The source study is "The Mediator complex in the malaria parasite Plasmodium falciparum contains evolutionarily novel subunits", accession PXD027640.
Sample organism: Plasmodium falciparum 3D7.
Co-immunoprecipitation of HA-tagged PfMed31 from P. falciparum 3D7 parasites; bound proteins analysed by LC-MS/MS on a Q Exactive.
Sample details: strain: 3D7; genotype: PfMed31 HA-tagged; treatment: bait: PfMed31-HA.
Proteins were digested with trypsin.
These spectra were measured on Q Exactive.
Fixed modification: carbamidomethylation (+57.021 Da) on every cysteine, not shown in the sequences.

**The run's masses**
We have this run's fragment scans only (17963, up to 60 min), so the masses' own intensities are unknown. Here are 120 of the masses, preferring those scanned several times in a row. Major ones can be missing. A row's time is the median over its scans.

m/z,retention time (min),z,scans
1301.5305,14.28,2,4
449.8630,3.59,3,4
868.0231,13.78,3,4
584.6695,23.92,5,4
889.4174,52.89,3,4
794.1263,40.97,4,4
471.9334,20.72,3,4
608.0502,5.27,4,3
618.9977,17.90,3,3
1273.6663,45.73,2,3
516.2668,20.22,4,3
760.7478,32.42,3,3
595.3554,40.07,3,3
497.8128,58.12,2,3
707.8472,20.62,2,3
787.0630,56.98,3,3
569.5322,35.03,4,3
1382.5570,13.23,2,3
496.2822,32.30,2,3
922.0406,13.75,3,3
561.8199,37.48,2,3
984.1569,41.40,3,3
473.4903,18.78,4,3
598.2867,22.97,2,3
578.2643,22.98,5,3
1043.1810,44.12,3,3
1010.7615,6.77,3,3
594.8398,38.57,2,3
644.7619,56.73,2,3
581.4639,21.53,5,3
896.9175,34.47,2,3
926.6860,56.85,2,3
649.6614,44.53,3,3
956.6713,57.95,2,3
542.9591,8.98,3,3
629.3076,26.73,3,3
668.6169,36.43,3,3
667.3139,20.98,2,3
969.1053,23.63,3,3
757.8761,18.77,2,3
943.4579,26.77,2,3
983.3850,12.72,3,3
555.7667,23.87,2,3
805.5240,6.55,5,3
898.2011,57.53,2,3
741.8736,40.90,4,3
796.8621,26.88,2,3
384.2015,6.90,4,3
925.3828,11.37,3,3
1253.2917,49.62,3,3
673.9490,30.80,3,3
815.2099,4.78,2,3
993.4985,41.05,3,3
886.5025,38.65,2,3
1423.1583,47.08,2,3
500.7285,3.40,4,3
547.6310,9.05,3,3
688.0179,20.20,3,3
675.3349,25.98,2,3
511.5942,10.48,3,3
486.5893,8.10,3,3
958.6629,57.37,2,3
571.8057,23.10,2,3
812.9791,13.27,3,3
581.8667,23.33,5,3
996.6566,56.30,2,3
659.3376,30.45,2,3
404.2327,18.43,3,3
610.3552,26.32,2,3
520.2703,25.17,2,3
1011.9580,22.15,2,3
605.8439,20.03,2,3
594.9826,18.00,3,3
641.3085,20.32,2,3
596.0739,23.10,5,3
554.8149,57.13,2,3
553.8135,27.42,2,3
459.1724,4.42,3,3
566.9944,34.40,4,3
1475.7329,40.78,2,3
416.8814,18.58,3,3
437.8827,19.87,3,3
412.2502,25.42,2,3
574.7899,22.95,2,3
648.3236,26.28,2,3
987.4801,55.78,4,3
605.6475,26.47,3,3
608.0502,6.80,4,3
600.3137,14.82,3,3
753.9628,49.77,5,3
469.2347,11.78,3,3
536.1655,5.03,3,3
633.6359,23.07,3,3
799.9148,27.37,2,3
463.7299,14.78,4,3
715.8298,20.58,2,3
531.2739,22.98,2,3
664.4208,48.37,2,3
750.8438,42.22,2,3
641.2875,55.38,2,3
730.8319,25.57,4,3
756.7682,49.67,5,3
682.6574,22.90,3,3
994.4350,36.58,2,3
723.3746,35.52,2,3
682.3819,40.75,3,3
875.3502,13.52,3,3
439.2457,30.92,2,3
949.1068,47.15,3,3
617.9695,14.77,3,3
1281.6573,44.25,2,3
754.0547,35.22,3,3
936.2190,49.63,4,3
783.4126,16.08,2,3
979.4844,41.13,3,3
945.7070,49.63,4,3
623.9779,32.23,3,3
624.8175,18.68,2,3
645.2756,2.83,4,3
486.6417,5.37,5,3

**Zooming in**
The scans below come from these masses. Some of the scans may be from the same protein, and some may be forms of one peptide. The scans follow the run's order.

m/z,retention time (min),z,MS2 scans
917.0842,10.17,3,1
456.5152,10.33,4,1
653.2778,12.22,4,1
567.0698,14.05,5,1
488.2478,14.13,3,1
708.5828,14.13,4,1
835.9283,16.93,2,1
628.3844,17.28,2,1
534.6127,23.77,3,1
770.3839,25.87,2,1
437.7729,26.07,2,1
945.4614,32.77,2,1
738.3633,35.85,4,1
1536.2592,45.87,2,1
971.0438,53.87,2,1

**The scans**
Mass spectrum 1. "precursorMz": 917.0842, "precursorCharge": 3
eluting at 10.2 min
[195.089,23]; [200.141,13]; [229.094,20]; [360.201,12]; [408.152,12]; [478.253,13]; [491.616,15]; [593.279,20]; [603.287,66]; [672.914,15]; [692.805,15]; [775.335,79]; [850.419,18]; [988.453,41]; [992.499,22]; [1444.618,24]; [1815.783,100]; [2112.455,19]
Potential peptides:
  GHISNNNINNNINNNNNVGDNEANR: 0.90
Interpreted peaks:
195.089 b2
229.094 int. NN
360.201 y3
603.287 y5
775.335 y7
850.419 b8
988.453 y9
1444.618 y13

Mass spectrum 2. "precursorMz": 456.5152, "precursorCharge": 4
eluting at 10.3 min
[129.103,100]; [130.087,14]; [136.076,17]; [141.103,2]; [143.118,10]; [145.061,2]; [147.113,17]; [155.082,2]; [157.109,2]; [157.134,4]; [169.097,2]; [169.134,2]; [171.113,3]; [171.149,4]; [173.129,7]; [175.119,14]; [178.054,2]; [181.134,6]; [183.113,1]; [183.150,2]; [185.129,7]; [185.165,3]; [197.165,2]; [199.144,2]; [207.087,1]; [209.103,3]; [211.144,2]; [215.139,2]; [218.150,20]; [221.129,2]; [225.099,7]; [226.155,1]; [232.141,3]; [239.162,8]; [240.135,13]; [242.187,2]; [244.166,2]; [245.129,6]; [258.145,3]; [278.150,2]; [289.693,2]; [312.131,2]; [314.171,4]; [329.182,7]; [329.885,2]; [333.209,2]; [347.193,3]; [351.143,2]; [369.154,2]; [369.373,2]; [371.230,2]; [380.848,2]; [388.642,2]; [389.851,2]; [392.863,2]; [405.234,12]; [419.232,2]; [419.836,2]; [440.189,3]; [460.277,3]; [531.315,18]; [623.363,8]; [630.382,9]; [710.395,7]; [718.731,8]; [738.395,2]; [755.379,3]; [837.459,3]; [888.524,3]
Potential peptides:
  GSSHAKGIVVEKVAIEAK: 0.99
Interpreted peaks:
129.103 y1-18
130.087 y1-17
145.061 b2
147.113 y1
218.150 y2
312.131 int. SSH
314.171 int. AIE
329.182 y3-18
347.193 y3
351.143 b4-18
369.154 b4
371.230 y7-17(2+)
419.232 b9(2+)
440.189 b5
460.277 y4
531.315 y5
630.382 y6
710.395 a8
738.395 b8
837.459 b9

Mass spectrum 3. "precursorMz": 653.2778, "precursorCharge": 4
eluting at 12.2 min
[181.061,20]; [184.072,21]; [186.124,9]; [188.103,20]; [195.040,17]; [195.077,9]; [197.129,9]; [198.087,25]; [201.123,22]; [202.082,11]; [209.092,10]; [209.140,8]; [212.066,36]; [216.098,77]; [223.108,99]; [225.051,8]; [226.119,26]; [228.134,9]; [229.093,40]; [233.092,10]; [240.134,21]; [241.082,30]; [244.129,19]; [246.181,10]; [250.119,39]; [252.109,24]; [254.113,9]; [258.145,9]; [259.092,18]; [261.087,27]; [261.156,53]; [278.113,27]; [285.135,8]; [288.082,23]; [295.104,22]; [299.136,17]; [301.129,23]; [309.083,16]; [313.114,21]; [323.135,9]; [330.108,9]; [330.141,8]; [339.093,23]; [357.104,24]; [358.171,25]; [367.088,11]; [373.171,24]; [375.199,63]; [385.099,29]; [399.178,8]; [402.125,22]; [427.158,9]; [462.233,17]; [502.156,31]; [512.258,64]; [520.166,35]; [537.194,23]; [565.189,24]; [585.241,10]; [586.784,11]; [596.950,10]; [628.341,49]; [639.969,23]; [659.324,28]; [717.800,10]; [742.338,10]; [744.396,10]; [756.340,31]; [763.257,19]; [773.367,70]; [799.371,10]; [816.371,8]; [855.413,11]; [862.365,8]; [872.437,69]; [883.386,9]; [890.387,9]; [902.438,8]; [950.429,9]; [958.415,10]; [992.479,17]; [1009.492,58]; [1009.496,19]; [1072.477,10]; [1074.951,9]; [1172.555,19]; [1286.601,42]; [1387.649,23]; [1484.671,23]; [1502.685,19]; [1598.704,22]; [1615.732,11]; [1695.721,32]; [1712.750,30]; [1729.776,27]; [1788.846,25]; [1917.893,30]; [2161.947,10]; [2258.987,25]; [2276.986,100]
Potential peptides:
  GDDNYNTTNNNTNYHVNFHNNK: 0.99
Interpreted peaks:
188.103 y3(2+)
244.129 y2-17
261.156 y2
288.082 b3
330.141 int. TNN
358.171 y3-17
375.199 y3
385.099 b4-17
399.178 int. NFH
402.125 b4
512.258 y4
537.194 a5
565.189 b5
586.784 y9(2+)
659.324 y5
742.338 y12-18(2+)
756.340 y6-17
763.257 b7-17
773.367 y6
799.371 y13-18(2+)
855.413 y7-17
872.437 y7
1009.496 y8
1172.555 y9
1286.601 y10
1387.649 y11
1484.671 y12-17
1598.704 y13-17
1615.732 y13
1712.750 y14-17
1729.776 y14

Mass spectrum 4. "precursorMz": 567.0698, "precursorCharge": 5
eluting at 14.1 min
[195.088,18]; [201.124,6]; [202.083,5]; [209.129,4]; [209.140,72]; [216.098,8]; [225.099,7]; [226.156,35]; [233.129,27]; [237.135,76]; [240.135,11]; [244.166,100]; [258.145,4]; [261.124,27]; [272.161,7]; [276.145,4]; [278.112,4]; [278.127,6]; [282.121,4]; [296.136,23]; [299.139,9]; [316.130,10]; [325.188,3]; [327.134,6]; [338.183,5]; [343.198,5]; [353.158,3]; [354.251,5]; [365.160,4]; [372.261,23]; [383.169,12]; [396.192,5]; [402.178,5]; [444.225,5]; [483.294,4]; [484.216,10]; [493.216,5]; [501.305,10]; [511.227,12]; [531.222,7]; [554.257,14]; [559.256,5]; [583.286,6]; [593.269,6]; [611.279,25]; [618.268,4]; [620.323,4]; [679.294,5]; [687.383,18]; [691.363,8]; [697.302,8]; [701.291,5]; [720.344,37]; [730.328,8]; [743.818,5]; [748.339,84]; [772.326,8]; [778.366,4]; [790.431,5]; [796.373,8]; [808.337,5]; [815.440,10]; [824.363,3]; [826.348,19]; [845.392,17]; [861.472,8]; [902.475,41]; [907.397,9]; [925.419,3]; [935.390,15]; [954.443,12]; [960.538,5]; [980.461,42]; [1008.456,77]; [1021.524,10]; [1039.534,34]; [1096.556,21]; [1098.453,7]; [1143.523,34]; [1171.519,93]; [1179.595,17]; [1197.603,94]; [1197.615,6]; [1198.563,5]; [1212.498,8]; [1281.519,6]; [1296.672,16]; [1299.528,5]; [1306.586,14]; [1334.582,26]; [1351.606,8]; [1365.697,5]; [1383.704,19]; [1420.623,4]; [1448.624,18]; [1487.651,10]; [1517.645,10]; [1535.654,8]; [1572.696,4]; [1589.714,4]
Potential peptides:
  HVTTDGHPYYYNSVTGHSQWEKPK: 0.99
Interpreted peaks:
195.088 int. GH
201.124 int. VT
202.083 int. NS
209.140 a2
216.098 int. SQ
225.099 int. HS
226.156 y2-18
233.129 int. PY-28
237.135 b2
240.135 int. EK-18
244.166 y2
258.145 int. EK
261.124 int. PY
278.112 int. YN
278.127 int. TGH-18
282.121 int. GHS
296.136 int. TGH
299.139 int. YY-28
316.130 int. WE
327.134 int. YY
338.183 b3
353.158 int. HSQ
354.251 y3-18
372.261 y3
383.169 int. TGHS
402.178 int. SQW
444.225 int. WEK
483.294 y4-18
501.305 y4
531.222 int. SQWE
554.257 b5
583.286 a6
593.269 b6-18
611.279 b6
687.383 y5
701.291 int. PYYYN
720.344 a7
730.328 b7-18
748.339 b7
815.440 y6
845.392 b8
902.475 y7
980.461 a9
1008.456 b9
1021.524 y8-18
1039.534 y8
1096.556 y9
1143.523 a10
1171.519 b10
1179.595 y10-18
1197.603 y10
1296.672 y11
1306.586 a11
1334.582 b11
1365.697 y12-18
1383.704 y12
1420.623 a12
1448.624 b12
1517.645 b13-18
1535.654 b13

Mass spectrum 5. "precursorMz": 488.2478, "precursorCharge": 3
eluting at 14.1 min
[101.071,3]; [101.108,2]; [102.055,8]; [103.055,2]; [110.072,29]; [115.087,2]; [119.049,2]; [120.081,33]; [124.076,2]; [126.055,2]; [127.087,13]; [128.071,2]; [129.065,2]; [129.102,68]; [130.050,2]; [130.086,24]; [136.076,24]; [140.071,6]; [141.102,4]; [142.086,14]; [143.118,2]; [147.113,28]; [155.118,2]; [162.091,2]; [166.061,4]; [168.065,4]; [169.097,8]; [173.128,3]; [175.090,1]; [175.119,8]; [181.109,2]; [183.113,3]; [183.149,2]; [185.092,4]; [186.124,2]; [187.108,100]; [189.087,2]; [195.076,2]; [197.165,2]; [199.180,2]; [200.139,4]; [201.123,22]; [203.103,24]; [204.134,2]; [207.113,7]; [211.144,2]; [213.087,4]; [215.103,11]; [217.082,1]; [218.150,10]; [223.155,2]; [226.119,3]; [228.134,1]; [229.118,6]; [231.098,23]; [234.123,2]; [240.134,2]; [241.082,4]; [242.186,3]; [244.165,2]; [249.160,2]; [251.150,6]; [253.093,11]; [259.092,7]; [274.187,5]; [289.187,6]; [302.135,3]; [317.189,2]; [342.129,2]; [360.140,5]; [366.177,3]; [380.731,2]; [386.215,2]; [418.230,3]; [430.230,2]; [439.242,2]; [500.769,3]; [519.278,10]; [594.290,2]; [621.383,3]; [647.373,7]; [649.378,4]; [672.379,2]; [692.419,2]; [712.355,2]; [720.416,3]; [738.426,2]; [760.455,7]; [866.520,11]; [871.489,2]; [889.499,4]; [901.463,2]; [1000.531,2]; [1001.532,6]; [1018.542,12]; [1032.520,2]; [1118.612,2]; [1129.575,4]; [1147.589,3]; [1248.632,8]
Potential peptides:
  DVTEEELKTEAAK: 0.99
Interpreted peaks:
101.108 imm(K)
102.055 imm(E)
129.102 y1-18
130.086 y1-17
147.113 y1
187.108 a2
200.139 y2-18
201.123 y2-17
215.103 b2
218.150 y2
289.187 y3
302.135 int. TEA
342.129 int. TEE-18
360.140 int. TEE
380.731 y7(2+)
418.230 y4
430.230 int. KTEA
500.769 y9-18(2+)
519.278 y5
647.373 y6
760.455 y7
871.489 y8-18
889.499 y8
1000.531 y9-18
1018.542 y9
1129.575 y10-18
1147.589 y10
1248.632 y11

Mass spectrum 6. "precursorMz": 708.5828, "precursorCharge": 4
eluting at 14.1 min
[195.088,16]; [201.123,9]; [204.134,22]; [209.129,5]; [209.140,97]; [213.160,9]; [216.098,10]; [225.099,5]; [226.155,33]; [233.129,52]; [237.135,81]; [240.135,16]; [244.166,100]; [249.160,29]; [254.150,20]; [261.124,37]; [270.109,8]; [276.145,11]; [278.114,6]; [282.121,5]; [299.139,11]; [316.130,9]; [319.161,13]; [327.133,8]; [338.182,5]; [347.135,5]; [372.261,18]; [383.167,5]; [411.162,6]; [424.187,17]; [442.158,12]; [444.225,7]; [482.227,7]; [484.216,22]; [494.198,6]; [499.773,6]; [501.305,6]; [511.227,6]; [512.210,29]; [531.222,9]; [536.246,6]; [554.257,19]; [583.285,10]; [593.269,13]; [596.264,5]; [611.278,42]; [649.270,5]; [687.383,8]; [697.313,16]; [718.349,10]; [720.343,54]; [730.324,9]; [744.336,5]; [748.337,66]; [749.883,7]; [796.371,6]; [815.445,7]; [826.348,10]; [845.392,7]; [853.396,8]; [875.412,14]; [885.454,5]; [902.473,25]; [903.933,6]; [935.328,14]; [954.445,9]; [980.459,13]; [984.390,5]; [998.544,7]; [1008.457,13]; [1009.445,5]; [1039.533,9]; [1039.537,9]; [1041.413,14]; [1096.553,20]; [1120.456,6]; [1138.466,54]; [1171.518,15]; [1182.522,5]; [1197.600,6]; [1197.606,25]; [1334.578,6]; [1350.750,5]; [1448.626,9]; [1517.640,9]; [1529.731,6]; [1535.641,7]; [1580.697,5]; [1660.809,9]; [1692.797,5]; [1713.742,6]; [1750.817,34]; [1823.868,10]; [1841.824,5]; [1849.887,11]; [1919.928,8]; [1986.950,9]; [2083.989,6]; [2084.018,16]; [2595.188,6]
Same neutral mass as scan 4, in a different charge state and at about the same time. The peaks in common include that scan's y3, y4, y5, y6, y7, y8, y9 and y10.
Potential peptides:
  HVTTDGHPYYYNSVTGHSQWEKPK: 0.99
Interpreted peaks:
195.088 int. GH
201.123 int. VT
209.140 a2
216.098 int. SQ
225.099 int. HS
226.155 y2-18
233.129 int. PY-28
237.135 b2
244.166 y2
261.124 int. PY
278.114 int. YN
282.121 int. GHS
299.139 int. YY-28
316.130 int. WE
327.133 int. YY
338.182 b3
372.261 y3
383.167 int. TGHS
411.162 int. TDGH
424.187 int. PYY
444.225 int. WEK
501.305 y4
531.222 int. SQWE
536.246 b5-18
554.257 b5
583.285 a6
593.269 b6-18
611.278 b6
687.383 y5
720.343 a7
730.324 b7-18
748.337 b7
815.445 y6
845.392 b8
885.454 y7-17
902.473 y7
903.933 y15-17(2+)
980.459 a9
1008.457 b9
1039.533 y8
1096.553 y9
1171.518 b10
1197.600 y10
1334.578 b11
1448.626 b12
1517.640 b13-18
1660.809 y14
1823.868 y15
1986.950 y16
2083.989 y17
2595.188 y22

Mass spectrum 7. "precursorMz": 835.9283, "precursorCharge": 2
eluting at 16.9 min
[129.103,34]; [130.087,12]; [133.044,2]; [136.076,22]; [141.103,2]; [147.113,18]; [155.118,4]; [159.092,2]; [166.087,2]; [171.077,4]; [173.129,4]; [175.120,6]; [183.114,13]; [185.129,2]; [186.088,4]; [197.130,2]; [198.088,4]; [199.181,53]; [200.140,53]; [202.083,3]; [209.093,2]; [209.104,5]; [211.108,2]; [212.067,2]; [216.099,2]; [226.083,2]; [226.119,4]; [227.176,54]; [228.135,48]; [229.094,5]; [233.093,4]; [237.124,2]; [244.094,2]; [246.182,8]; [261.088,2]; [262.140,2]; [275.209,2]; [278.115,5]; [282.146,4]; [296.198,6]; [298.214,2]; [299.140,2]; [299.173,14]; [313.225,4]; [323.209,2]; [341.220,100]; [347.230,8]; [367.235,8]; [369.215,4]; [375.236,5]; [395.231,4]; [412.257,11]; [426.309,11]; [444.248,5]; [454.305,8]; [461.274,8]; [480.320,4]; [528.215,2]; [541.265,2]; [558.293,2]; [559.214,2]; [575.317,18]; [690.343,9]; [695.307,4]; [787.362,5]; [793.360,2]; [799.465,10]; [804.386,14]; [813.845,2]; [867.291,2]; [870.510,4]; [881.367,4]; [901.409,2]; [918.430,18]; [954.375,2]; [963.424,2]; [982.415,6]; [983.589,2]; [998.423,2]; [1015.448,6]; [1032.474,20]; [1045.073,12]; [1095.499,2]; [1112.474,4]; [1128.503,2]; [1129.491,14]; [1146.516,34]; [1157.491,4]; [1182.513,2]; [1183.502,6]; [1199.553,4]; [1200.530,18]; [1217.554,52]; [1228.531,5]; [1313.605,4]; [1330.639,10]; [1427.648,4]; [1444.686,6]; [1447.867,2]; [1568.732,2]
Potential peptides:
  LLNIANNNNDNNTVK: 0.99
Interpreted peaks:
129.103 y1-18
130.087 y1-17
147.113 y1
185.129 int. IA
186.088 int. AN
198.088 int. NT-18
199.181 a2
200.140 int. LN-28
216.099 int. NT
227.176 b2
228.135 int. LN
229.094 int. NN
246.182 y2
299.173 int. NIA
313.225 a3
323.209 b3-18
341.220 b3
347.230 y3
412.257 int. LNIA
426.309 a4
444.248 y4-17
454.305 b4
461.274 y4
558.293 y5-17
575.317 y5
690.343 y6
787.362 y7-17
804.386 y7
901.409 y8-17
918.430 y8
1015.448 y9-17
1032.474 y9
1128.503 y10-18
1129.491 y10-17
1146.516 y10
1199.553 y11-18
1200.530 y11-17
1217.554 y11
1313.605 y12-17
1330.639 y12
1427.648 y13-17
1444.686 y13

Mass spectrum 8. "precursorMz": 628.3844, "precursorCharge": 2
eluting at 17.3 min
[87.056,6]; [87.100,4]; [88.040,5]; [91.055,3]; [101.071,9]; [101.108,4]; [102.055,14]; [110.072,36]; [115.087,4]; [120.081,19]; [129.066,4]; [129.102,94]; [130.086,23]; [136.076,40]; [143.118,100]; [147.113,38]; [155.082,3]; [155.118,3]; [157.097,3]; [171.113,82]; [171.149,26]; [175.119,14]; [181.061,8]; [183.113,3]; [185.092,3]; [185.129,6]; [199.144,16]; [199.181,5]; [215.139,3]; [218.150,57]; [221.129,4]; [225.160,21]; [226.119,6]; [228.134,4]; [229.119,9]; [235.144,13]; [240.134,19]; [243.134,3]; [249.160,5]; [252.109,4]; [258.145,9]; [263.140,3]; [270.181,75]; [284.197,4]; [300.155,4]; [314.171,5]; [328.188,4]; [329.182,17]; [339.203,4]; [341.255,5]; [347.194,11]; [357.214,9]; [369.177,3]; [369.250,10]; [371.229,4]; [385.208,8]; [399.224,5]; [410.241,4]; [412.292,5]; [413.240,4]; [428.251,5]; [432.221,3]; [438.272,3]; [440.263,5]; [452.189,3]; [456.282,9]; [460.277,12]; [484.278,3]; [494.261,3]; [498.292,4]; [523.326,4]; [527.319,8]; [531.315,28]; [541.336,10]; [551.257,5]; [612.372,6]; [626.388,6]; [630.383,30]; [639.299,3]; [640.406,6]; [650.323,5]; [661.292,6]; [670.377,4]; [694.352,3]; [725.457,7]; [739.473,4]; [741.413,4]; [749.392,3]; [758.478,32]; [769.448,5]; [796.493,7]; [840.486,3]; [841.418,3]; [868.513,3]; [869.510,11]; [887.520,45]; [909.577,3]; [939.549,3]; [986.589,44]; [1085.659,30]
Compared with scan 2, the neutral mass is about 567.28 Da lighter. Shared peaks include that scan's y1, y2, y3, y4, y5 and y6. Moved by the same mass: scan 2's b8 to 171.113 (b2 here), b9 to 270.181 (b3 here).
Potential peptides:
  GIVVEKVAIEAK: 0.99
Interpreted peaks:
101.108 imm(K)
102.055 imm(E)
129.102 y1-18
130.086 y1-17
143.118 a2
147.113 y1
171.113 b2
171.149 int. VV-28
185.129 int. AI
199.144 int. VV
215.139 int. IE-28
218.150 y2
229.119 int. VE
240.134 int. EK-18
243.134 int. IE
258.145 int. EK
270.181 b3
284.197 int. VAI
314.171 int. AIE
328.188 int. VVE
329.182 y3-18
339.203 int. VEK-18
341.255 a4
347.194 y3
357.214 int. VEK
369.250 b4
371.229 y7-17(2+)
385.208 int. AIEA
412.292 int. KVAI
413.240 int. VAIE
428.251 int. EKVA
456.282 int. VVEK
460.277 y4
498.292 b5
531.315 y5
612.372 y6-18
626.388 b6
630.383 y6
725.457 b7
758.478 y7
796.493 b8
869.510 y8-18
887.520 y8
909.577 b9
986.589 y9
1085.659 y10

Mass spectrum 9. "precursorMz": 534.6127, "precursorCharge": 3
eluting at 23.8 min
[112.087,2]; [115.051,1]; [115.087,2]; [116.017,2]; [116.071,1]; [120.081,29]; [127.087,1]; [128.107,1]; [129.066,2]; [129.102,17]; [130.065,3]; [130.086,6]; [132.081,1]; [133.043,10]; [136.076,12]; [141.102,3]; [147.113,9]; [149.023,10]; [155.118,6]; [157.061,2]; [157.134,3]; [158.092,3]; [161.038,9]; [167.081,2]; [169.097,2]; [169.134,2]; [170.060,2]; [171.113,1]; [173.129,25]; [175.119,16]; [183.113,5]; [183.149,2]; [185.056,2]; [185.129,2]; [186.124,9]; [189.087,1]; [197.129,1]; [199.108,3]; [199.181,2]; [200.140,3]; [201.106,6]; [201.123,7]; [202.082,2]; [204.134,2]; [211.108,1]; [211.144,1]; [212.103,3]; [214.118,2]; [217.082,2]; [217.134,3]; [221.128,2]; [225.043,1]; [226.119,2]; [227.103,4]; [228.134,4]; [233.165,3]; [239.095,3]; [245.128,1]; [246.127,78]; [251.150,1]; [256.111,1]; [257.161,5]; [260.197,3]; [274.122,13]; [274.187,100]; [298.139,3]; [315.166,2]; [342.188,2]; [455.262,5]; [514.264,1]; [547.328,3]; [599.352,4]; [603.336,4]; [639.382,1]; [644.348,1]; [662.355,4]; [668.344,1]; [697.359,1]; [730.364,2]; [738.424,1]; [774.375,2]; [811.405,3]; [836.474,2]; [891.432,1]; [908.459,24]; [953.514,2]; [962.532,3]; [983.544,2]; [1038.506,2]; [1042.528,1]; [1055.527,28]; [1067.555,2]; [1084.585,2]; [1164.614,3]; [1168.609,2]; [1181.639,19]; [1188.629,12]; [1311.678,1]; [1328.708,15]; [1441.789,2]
Potential peptides:
  CIFPNSQRPLDVR: 0.99
Interpreted peaks:
112.087 imm(R-17)
120.081 imm(F)
133.043 a1
158.092 y1-17
175.119 y1
183.149 int. PL-28
202.082 int. NS
211.144 int. PL
212.103 int. PN
217.134 int. FP-28
245.128 int. FP
246.127 a2
256.111 b2-18
257.161 y2-17
274.122 b2
274.187 y2
599.352 y5
738.424 y6-17
953.514 y8-17
1067.555 y9-17
1084.585 y9
1164.614 y10-17
1181.639 y10
1311.678 y11-17
1328.708 y11
1441.789 y12

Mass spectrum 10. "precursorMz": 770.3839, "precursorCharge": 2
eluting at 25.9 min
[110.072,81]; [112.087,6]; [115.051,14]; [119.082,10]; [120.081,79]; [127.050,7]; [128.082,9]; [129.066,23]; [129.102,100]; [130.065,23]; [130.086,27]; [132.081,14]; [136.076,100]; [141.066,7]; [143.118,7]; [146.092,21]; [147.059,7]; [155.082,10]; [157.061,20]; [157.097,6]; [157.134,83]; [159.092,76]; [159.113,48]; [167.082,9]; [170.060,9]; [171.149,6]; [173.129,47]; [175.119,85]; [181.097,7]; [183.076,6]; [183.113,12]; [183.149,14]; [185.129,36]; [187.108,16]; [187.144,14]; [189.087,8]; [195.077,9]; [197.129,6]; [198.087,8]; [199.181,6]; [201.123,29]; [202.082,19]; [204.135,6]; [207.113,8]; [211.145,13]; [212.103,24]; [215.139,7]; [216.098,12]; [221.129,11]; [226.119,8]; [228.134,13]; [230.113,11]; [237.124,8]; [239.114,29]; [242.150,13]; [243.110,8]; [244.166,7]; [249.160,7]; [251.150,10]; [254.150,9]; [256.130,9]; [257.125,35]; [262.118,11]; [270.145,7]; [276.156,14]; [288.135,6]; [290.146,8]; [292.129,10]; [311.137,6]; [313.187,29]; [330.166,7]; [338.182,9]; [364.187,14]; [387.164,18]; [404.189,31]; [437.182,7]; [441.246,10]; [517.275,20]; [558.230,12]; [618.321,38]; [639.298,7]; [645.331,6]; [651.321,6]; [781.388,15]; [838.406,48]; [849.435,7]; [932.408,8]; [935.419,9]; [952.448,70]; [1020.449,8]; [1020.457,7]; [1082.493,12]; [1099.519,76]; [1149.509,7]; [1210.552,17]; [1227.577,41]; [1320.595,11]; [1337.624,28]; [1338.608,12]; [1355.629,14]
Potential peptides:
  AIQQFNGYTINDR: 0.99
Interpreted peaks:
112.087 imm(R-17)
120.081 imm(F)
136.076 imm(Y)
157.134 a2
175.119 y1
185.129 b2
187.144 int. TI-28
197.129 int. TI-18
215.139 int. TI
228.134 int. IN
242.150 int. IQ
257.125 int. QQ
262.118 int. FN
290.146 y2
313.187 b3
387.164 y3-17
404.189 y3
441.246 b4
517.275 y4
618.321 y5
781.388 y6
838.406 y7
935.419 y8-17
952.448 y8
1082.493 y9-17
1099.519 y9
1210.552 y10-17
1227.577 y10
1337.624 y11-18
1338.608 y11-17
1355.629 y11

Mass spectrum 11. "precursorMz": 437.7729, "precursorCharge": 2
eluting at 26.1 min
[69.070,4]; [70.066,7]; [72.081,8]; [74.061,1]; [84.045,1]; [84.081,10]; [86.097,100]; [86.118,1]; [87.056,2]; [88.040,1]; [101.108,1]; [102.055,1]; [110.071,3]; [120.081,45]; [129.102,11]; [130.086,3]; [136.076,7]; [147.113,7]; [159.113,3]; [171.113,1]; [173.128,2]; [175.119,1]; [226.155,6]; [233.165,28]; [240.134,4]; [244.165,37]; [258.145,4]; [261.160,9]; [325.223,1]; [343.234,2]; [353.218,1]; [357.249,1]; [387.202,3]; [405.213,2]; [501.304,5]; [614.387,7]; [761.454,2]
Potential peptides:
  IFIGSIPK: 0.99
Interpreted peaks:
70.066 imm(P)
84.081 imm(K-17)
86.097 imm(L/I)
101.108 imm(K)
120.081 imm(F)
129.102 y1-18
130.086 y1-17
147.113 y1
171.113 int. IG
226.155 y2-18
233.165 a2
240.134 int. IGS-18
244.165 y2
258.145 int. IGS
261.160 b2
357.249 y3
405.213 int. FIGS
501.304 y5
614.387 y6
761.454 y7

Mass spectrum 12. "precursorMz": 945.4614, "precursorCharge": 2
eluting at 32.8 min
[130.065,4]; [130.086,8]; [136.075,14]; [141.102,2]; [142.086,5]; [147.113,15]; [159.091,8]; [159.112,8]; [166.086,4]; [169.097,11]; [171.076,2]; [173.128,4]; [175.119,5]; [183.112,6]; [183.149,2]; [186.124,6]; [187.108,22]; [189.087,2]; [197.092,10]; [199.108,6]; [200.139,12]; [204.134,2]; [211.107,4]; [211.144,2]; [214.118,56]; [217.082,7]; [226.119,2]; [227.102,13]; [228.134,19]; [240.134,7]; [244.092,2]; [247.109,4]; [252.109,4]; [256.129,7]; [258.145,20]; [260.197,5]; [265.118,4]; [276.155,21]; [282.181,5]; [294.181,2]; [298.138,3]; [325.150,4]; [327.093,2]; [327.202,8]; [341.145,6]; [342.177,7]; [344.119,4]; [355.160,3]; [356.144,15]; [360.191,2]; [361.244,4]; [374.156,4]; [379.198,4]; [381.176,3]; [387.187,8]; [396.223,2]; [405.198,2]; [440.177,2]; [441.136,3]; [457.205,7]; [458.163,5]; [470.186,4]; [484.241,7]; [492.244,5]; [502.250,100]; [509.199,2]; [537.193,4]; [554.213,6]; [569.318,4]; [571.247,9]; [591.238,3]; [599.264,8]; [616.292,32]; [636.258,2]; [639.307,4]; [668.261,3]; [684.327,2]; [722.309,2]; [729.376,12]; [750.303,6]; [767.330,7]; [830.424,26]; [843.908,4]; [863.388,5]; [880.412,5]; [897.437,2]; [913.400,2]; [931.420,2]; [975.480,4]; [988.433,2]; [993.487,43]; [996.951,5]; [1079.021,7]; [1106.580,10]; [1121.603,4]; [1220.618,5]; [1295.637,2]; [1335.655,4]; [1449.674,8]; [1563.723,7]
Potential peptides:
  VNLNDNNIYTLNPEEK: 0.99
Interpreted peaks:
130.086 y1-17
136.075 imm(Y)
147.113 y1
186.124 a2
197.092 b2-17
199.108 int. PE-28
200.139 int. NL-28
214.118 b2
227.102 int. PE
228.134 int. NL
247.109 int. YT-18
258.145 y2-18
265.118 int. YT
276.155 y2
327.202 b3
341.145 int. NPE
342.177 int. NLN
344.119 int. NDN
356.144 int. PEE
387.187 y3-18
405.198 y3
457.205 int. NLND
458.163 int. NDNN
470.186 int. NPEE
484.241 y4-18
492.244 int. NIYT
502.250 y4
599.264 y5-17
616.292 y5
729.376 y6
767.330 b7-17
830.424 y7
880.412 b8-17
897.437 b8
975.480 y8-18
993.487 y8
1106.580 y9
1220.618 y10
1449.674 y12
1563.723 y13

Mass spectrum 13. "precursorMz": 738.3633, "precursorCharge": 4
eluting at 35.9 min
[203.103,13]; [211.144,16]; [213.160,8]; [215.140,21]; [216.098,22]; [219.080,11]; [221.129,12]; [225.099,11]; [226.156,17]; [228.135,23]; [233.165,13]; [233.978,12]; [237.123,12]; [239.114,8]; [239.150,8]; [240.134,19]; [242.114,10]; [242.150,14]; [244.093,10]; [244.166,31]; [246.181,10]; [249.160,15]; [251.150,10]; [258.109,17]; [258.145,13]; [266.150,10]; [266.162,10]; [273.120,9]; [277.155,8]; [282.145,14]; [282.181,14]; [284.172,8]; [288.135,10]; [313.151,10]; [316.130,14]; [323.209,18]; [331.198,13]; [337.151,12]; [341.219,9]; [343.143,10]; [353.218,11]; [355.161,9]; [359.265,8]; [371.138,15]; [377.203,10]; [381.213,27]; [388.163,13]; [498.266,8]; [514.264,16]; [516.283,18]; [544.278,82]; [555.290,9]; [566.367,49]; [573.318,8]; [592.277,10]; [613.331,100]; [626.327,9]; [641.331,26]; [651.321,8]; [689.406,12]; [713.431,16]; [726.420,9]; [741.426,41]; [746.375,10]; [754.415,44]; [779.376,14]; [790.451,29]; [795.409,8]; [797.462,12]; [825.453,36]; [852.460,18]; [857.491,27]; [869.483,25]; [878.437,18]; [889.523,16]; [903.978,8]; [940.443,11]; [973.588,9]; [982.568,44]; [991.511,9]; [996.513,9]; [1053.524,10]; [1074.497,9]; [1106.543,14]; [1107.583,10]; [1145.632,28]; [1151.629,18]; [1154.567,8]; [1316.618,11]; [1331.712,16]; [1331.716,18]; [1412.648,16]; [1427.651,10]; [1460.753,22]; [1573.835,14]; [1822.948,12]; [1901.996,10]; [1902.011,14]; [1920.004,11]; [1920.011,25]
Potential peptides: no reliable match

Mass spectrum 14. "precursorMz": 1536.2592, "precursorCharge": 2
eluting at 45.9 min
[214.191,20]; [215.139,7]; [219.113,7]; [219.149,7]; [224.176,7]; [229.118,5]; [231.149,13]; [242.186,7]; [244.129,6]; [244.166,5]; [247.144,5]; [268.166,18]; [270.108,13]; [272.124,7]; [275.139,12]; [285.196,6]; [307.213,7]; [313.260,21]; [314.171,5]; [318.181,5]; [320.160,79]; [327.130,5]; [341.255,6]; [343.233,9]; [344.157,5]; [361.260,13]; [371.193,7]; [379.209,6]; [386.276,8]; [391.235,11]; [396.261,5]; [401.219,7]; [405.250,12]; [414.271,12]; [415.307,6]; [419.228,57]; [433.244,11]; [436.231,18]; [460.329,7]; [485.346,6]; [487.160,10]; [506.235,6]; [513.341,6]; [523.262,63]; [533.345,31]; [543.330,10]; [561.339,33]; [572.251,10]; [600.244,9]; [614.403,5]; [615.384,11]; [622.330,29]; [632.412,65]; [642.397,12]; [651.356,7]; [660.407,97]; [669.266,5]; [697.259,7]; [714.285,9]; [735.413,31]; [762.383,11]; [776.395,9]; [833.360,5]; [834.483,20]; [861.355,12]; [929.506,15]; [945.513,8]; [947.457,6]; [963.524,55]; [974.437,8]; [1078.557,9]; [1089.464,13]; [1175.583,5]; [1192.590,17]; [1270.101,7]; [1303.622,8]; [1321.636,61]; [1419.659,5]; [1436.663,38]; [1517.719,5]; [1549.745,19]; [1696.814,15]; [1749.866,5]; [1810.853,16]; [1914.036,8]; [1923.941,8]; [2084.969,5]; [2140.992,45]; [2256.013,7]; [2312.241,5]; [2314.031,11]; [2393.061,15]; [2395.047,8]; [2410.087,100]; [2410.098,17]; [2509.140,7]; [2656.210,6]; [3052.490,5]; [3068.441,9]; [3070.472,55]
Potential peptides:
  KITAFVPGDGCLNFIDENDEVLVSGFGR isolated at M+2: 0.99
Interpreted peaks:
214.191 a2
215.139 int. IT
219.113 int. AF
219.149 int. FV-28
224.176 b2-18
229.118 int. ID
242.186 b2
244.129 int. VSG
247.144 int. FV
270.108 int. PGD
318.181 int. AFV
320.160 int. TAF
327.130 int. PGDG
343.233 b3
379.209 y3
386.276 a4
396.261 b4-18
401.219 int. FVPG
414.271 b4
419.228 int. TAFV
433.244 int. ITAF
436.231 y4
487.160 int. PGDGC
506.235 y5-17
523.262 y5
533.345 a5
543.330 b5-18
561.339 b5
600.244 int. PGDGCL
622.330 y6
632.412 a6
642.397 b6-18
660.407 b6
735.413 y7
834.483 y8
929.506 b9
945.513 y9-18
963.524 y9
1078.557 y10
1192.590 y11
1303.622 y12-18
1321.636 y12
1436.663 y13
1549.745 y14
1696.814 y15
1810.853 y16
1923.941 y17
2140.992 y19
2256.013 y20
2393.061 y22-17
2410.098 y22
2509.140 y23
2656.210 y24

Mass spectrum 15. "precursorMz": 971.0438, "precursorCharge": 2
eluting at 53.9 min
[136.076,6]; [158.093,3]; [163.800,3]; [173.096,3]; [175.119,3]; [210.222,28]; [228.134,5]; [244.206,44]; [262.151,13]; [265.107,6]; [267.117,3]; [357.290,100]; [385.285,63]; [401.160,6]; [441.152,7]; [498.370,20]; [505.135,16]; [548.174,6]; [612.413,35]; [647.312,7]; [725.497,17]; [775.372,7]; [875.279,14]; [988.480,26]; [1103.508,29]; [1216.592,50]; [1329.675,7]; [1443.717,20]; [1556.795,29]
Potential peptides: no confident match

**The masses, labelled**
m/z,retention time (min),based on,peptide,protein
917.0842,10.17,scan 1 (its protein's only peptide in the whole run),GHISNNNINNNINNNNNVGDNEANR,Uncharacterized protein (A0A143ZXE1) (rests on one peptide)
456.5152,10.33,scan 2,GSSHAKGIVVEKVAIEAK,"40S ribosomal protein S23, putative (O97248)"
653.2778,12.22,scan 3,GDDNYNTTNNNTNYHVNFHNNK,Uncharacterized protein (Q8IJR3)
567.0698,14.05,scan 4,HVTTDGHPYYYNSVTGHSQWEKPK,"RNA-binding protein, putative (Q8IB66)"
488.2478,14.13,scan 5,DVTEEELKTEAAK,"RNA-binding protein, putative (Q8IB66)"
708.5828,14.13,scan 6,HVTTDGHPYYYNSVTGHSQWEKPK,"RNA-binding protein, putative (Q8IB66)"
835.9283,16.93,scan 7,LLNIANNNNDNNTVK,Uncharacterized protein (Q8IJR3)
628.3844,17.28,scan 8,GIVVEKVAIEAK,"40S ribosomal protein S23, putative (O97248)"
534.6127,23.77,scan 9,CIFPNSQRPLDVR,"RNA-binding protein, putative (Q8IB66)"
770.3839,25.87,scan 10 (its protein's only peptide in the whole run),AIQQFNGYTINDR,"RNA-binding protein 34, putative (Q8IJK1) (rests on one peptide)"
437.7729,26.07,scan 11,IFIGSIPK,"RNA-binding protein, putative (Q8IB66)"
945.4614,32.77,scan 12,VNLNDNNIYTLNPEEK,Uncharacterized protein (Q8IJR3)
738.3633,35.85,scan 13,unknown,-
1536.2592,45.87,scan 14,KITAFVPGDGCLNFIDENDEVLVSGFGR isolated at M+2,"40S ribosomal protein S23, putative (O97248)"
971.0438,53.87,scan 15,unknown,-

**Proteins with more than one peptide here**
- Scans 2, 8 and 14: 3 peptides of 40S ribosomal protein S23, putative (PF3D7_0306900, O97248). These scans cover residues 45-62 and 82-109 of its 145 residues.
- Scans 3, 7 and 12: 3 peptides of Uncharacterized protein (PF3D7_1013200, Q8IJR3). These scans cover residues 210-225, 269-290 and 893-907 of its 1064 residues.
- Scans 4, 5, 6, 9 and 11: 4 peptides of RNA-binding protein, putative (PF3D7_0823200, Q8IB66). These scans cover residues 9-29, 71-83 and 106-129 of its 286 residues.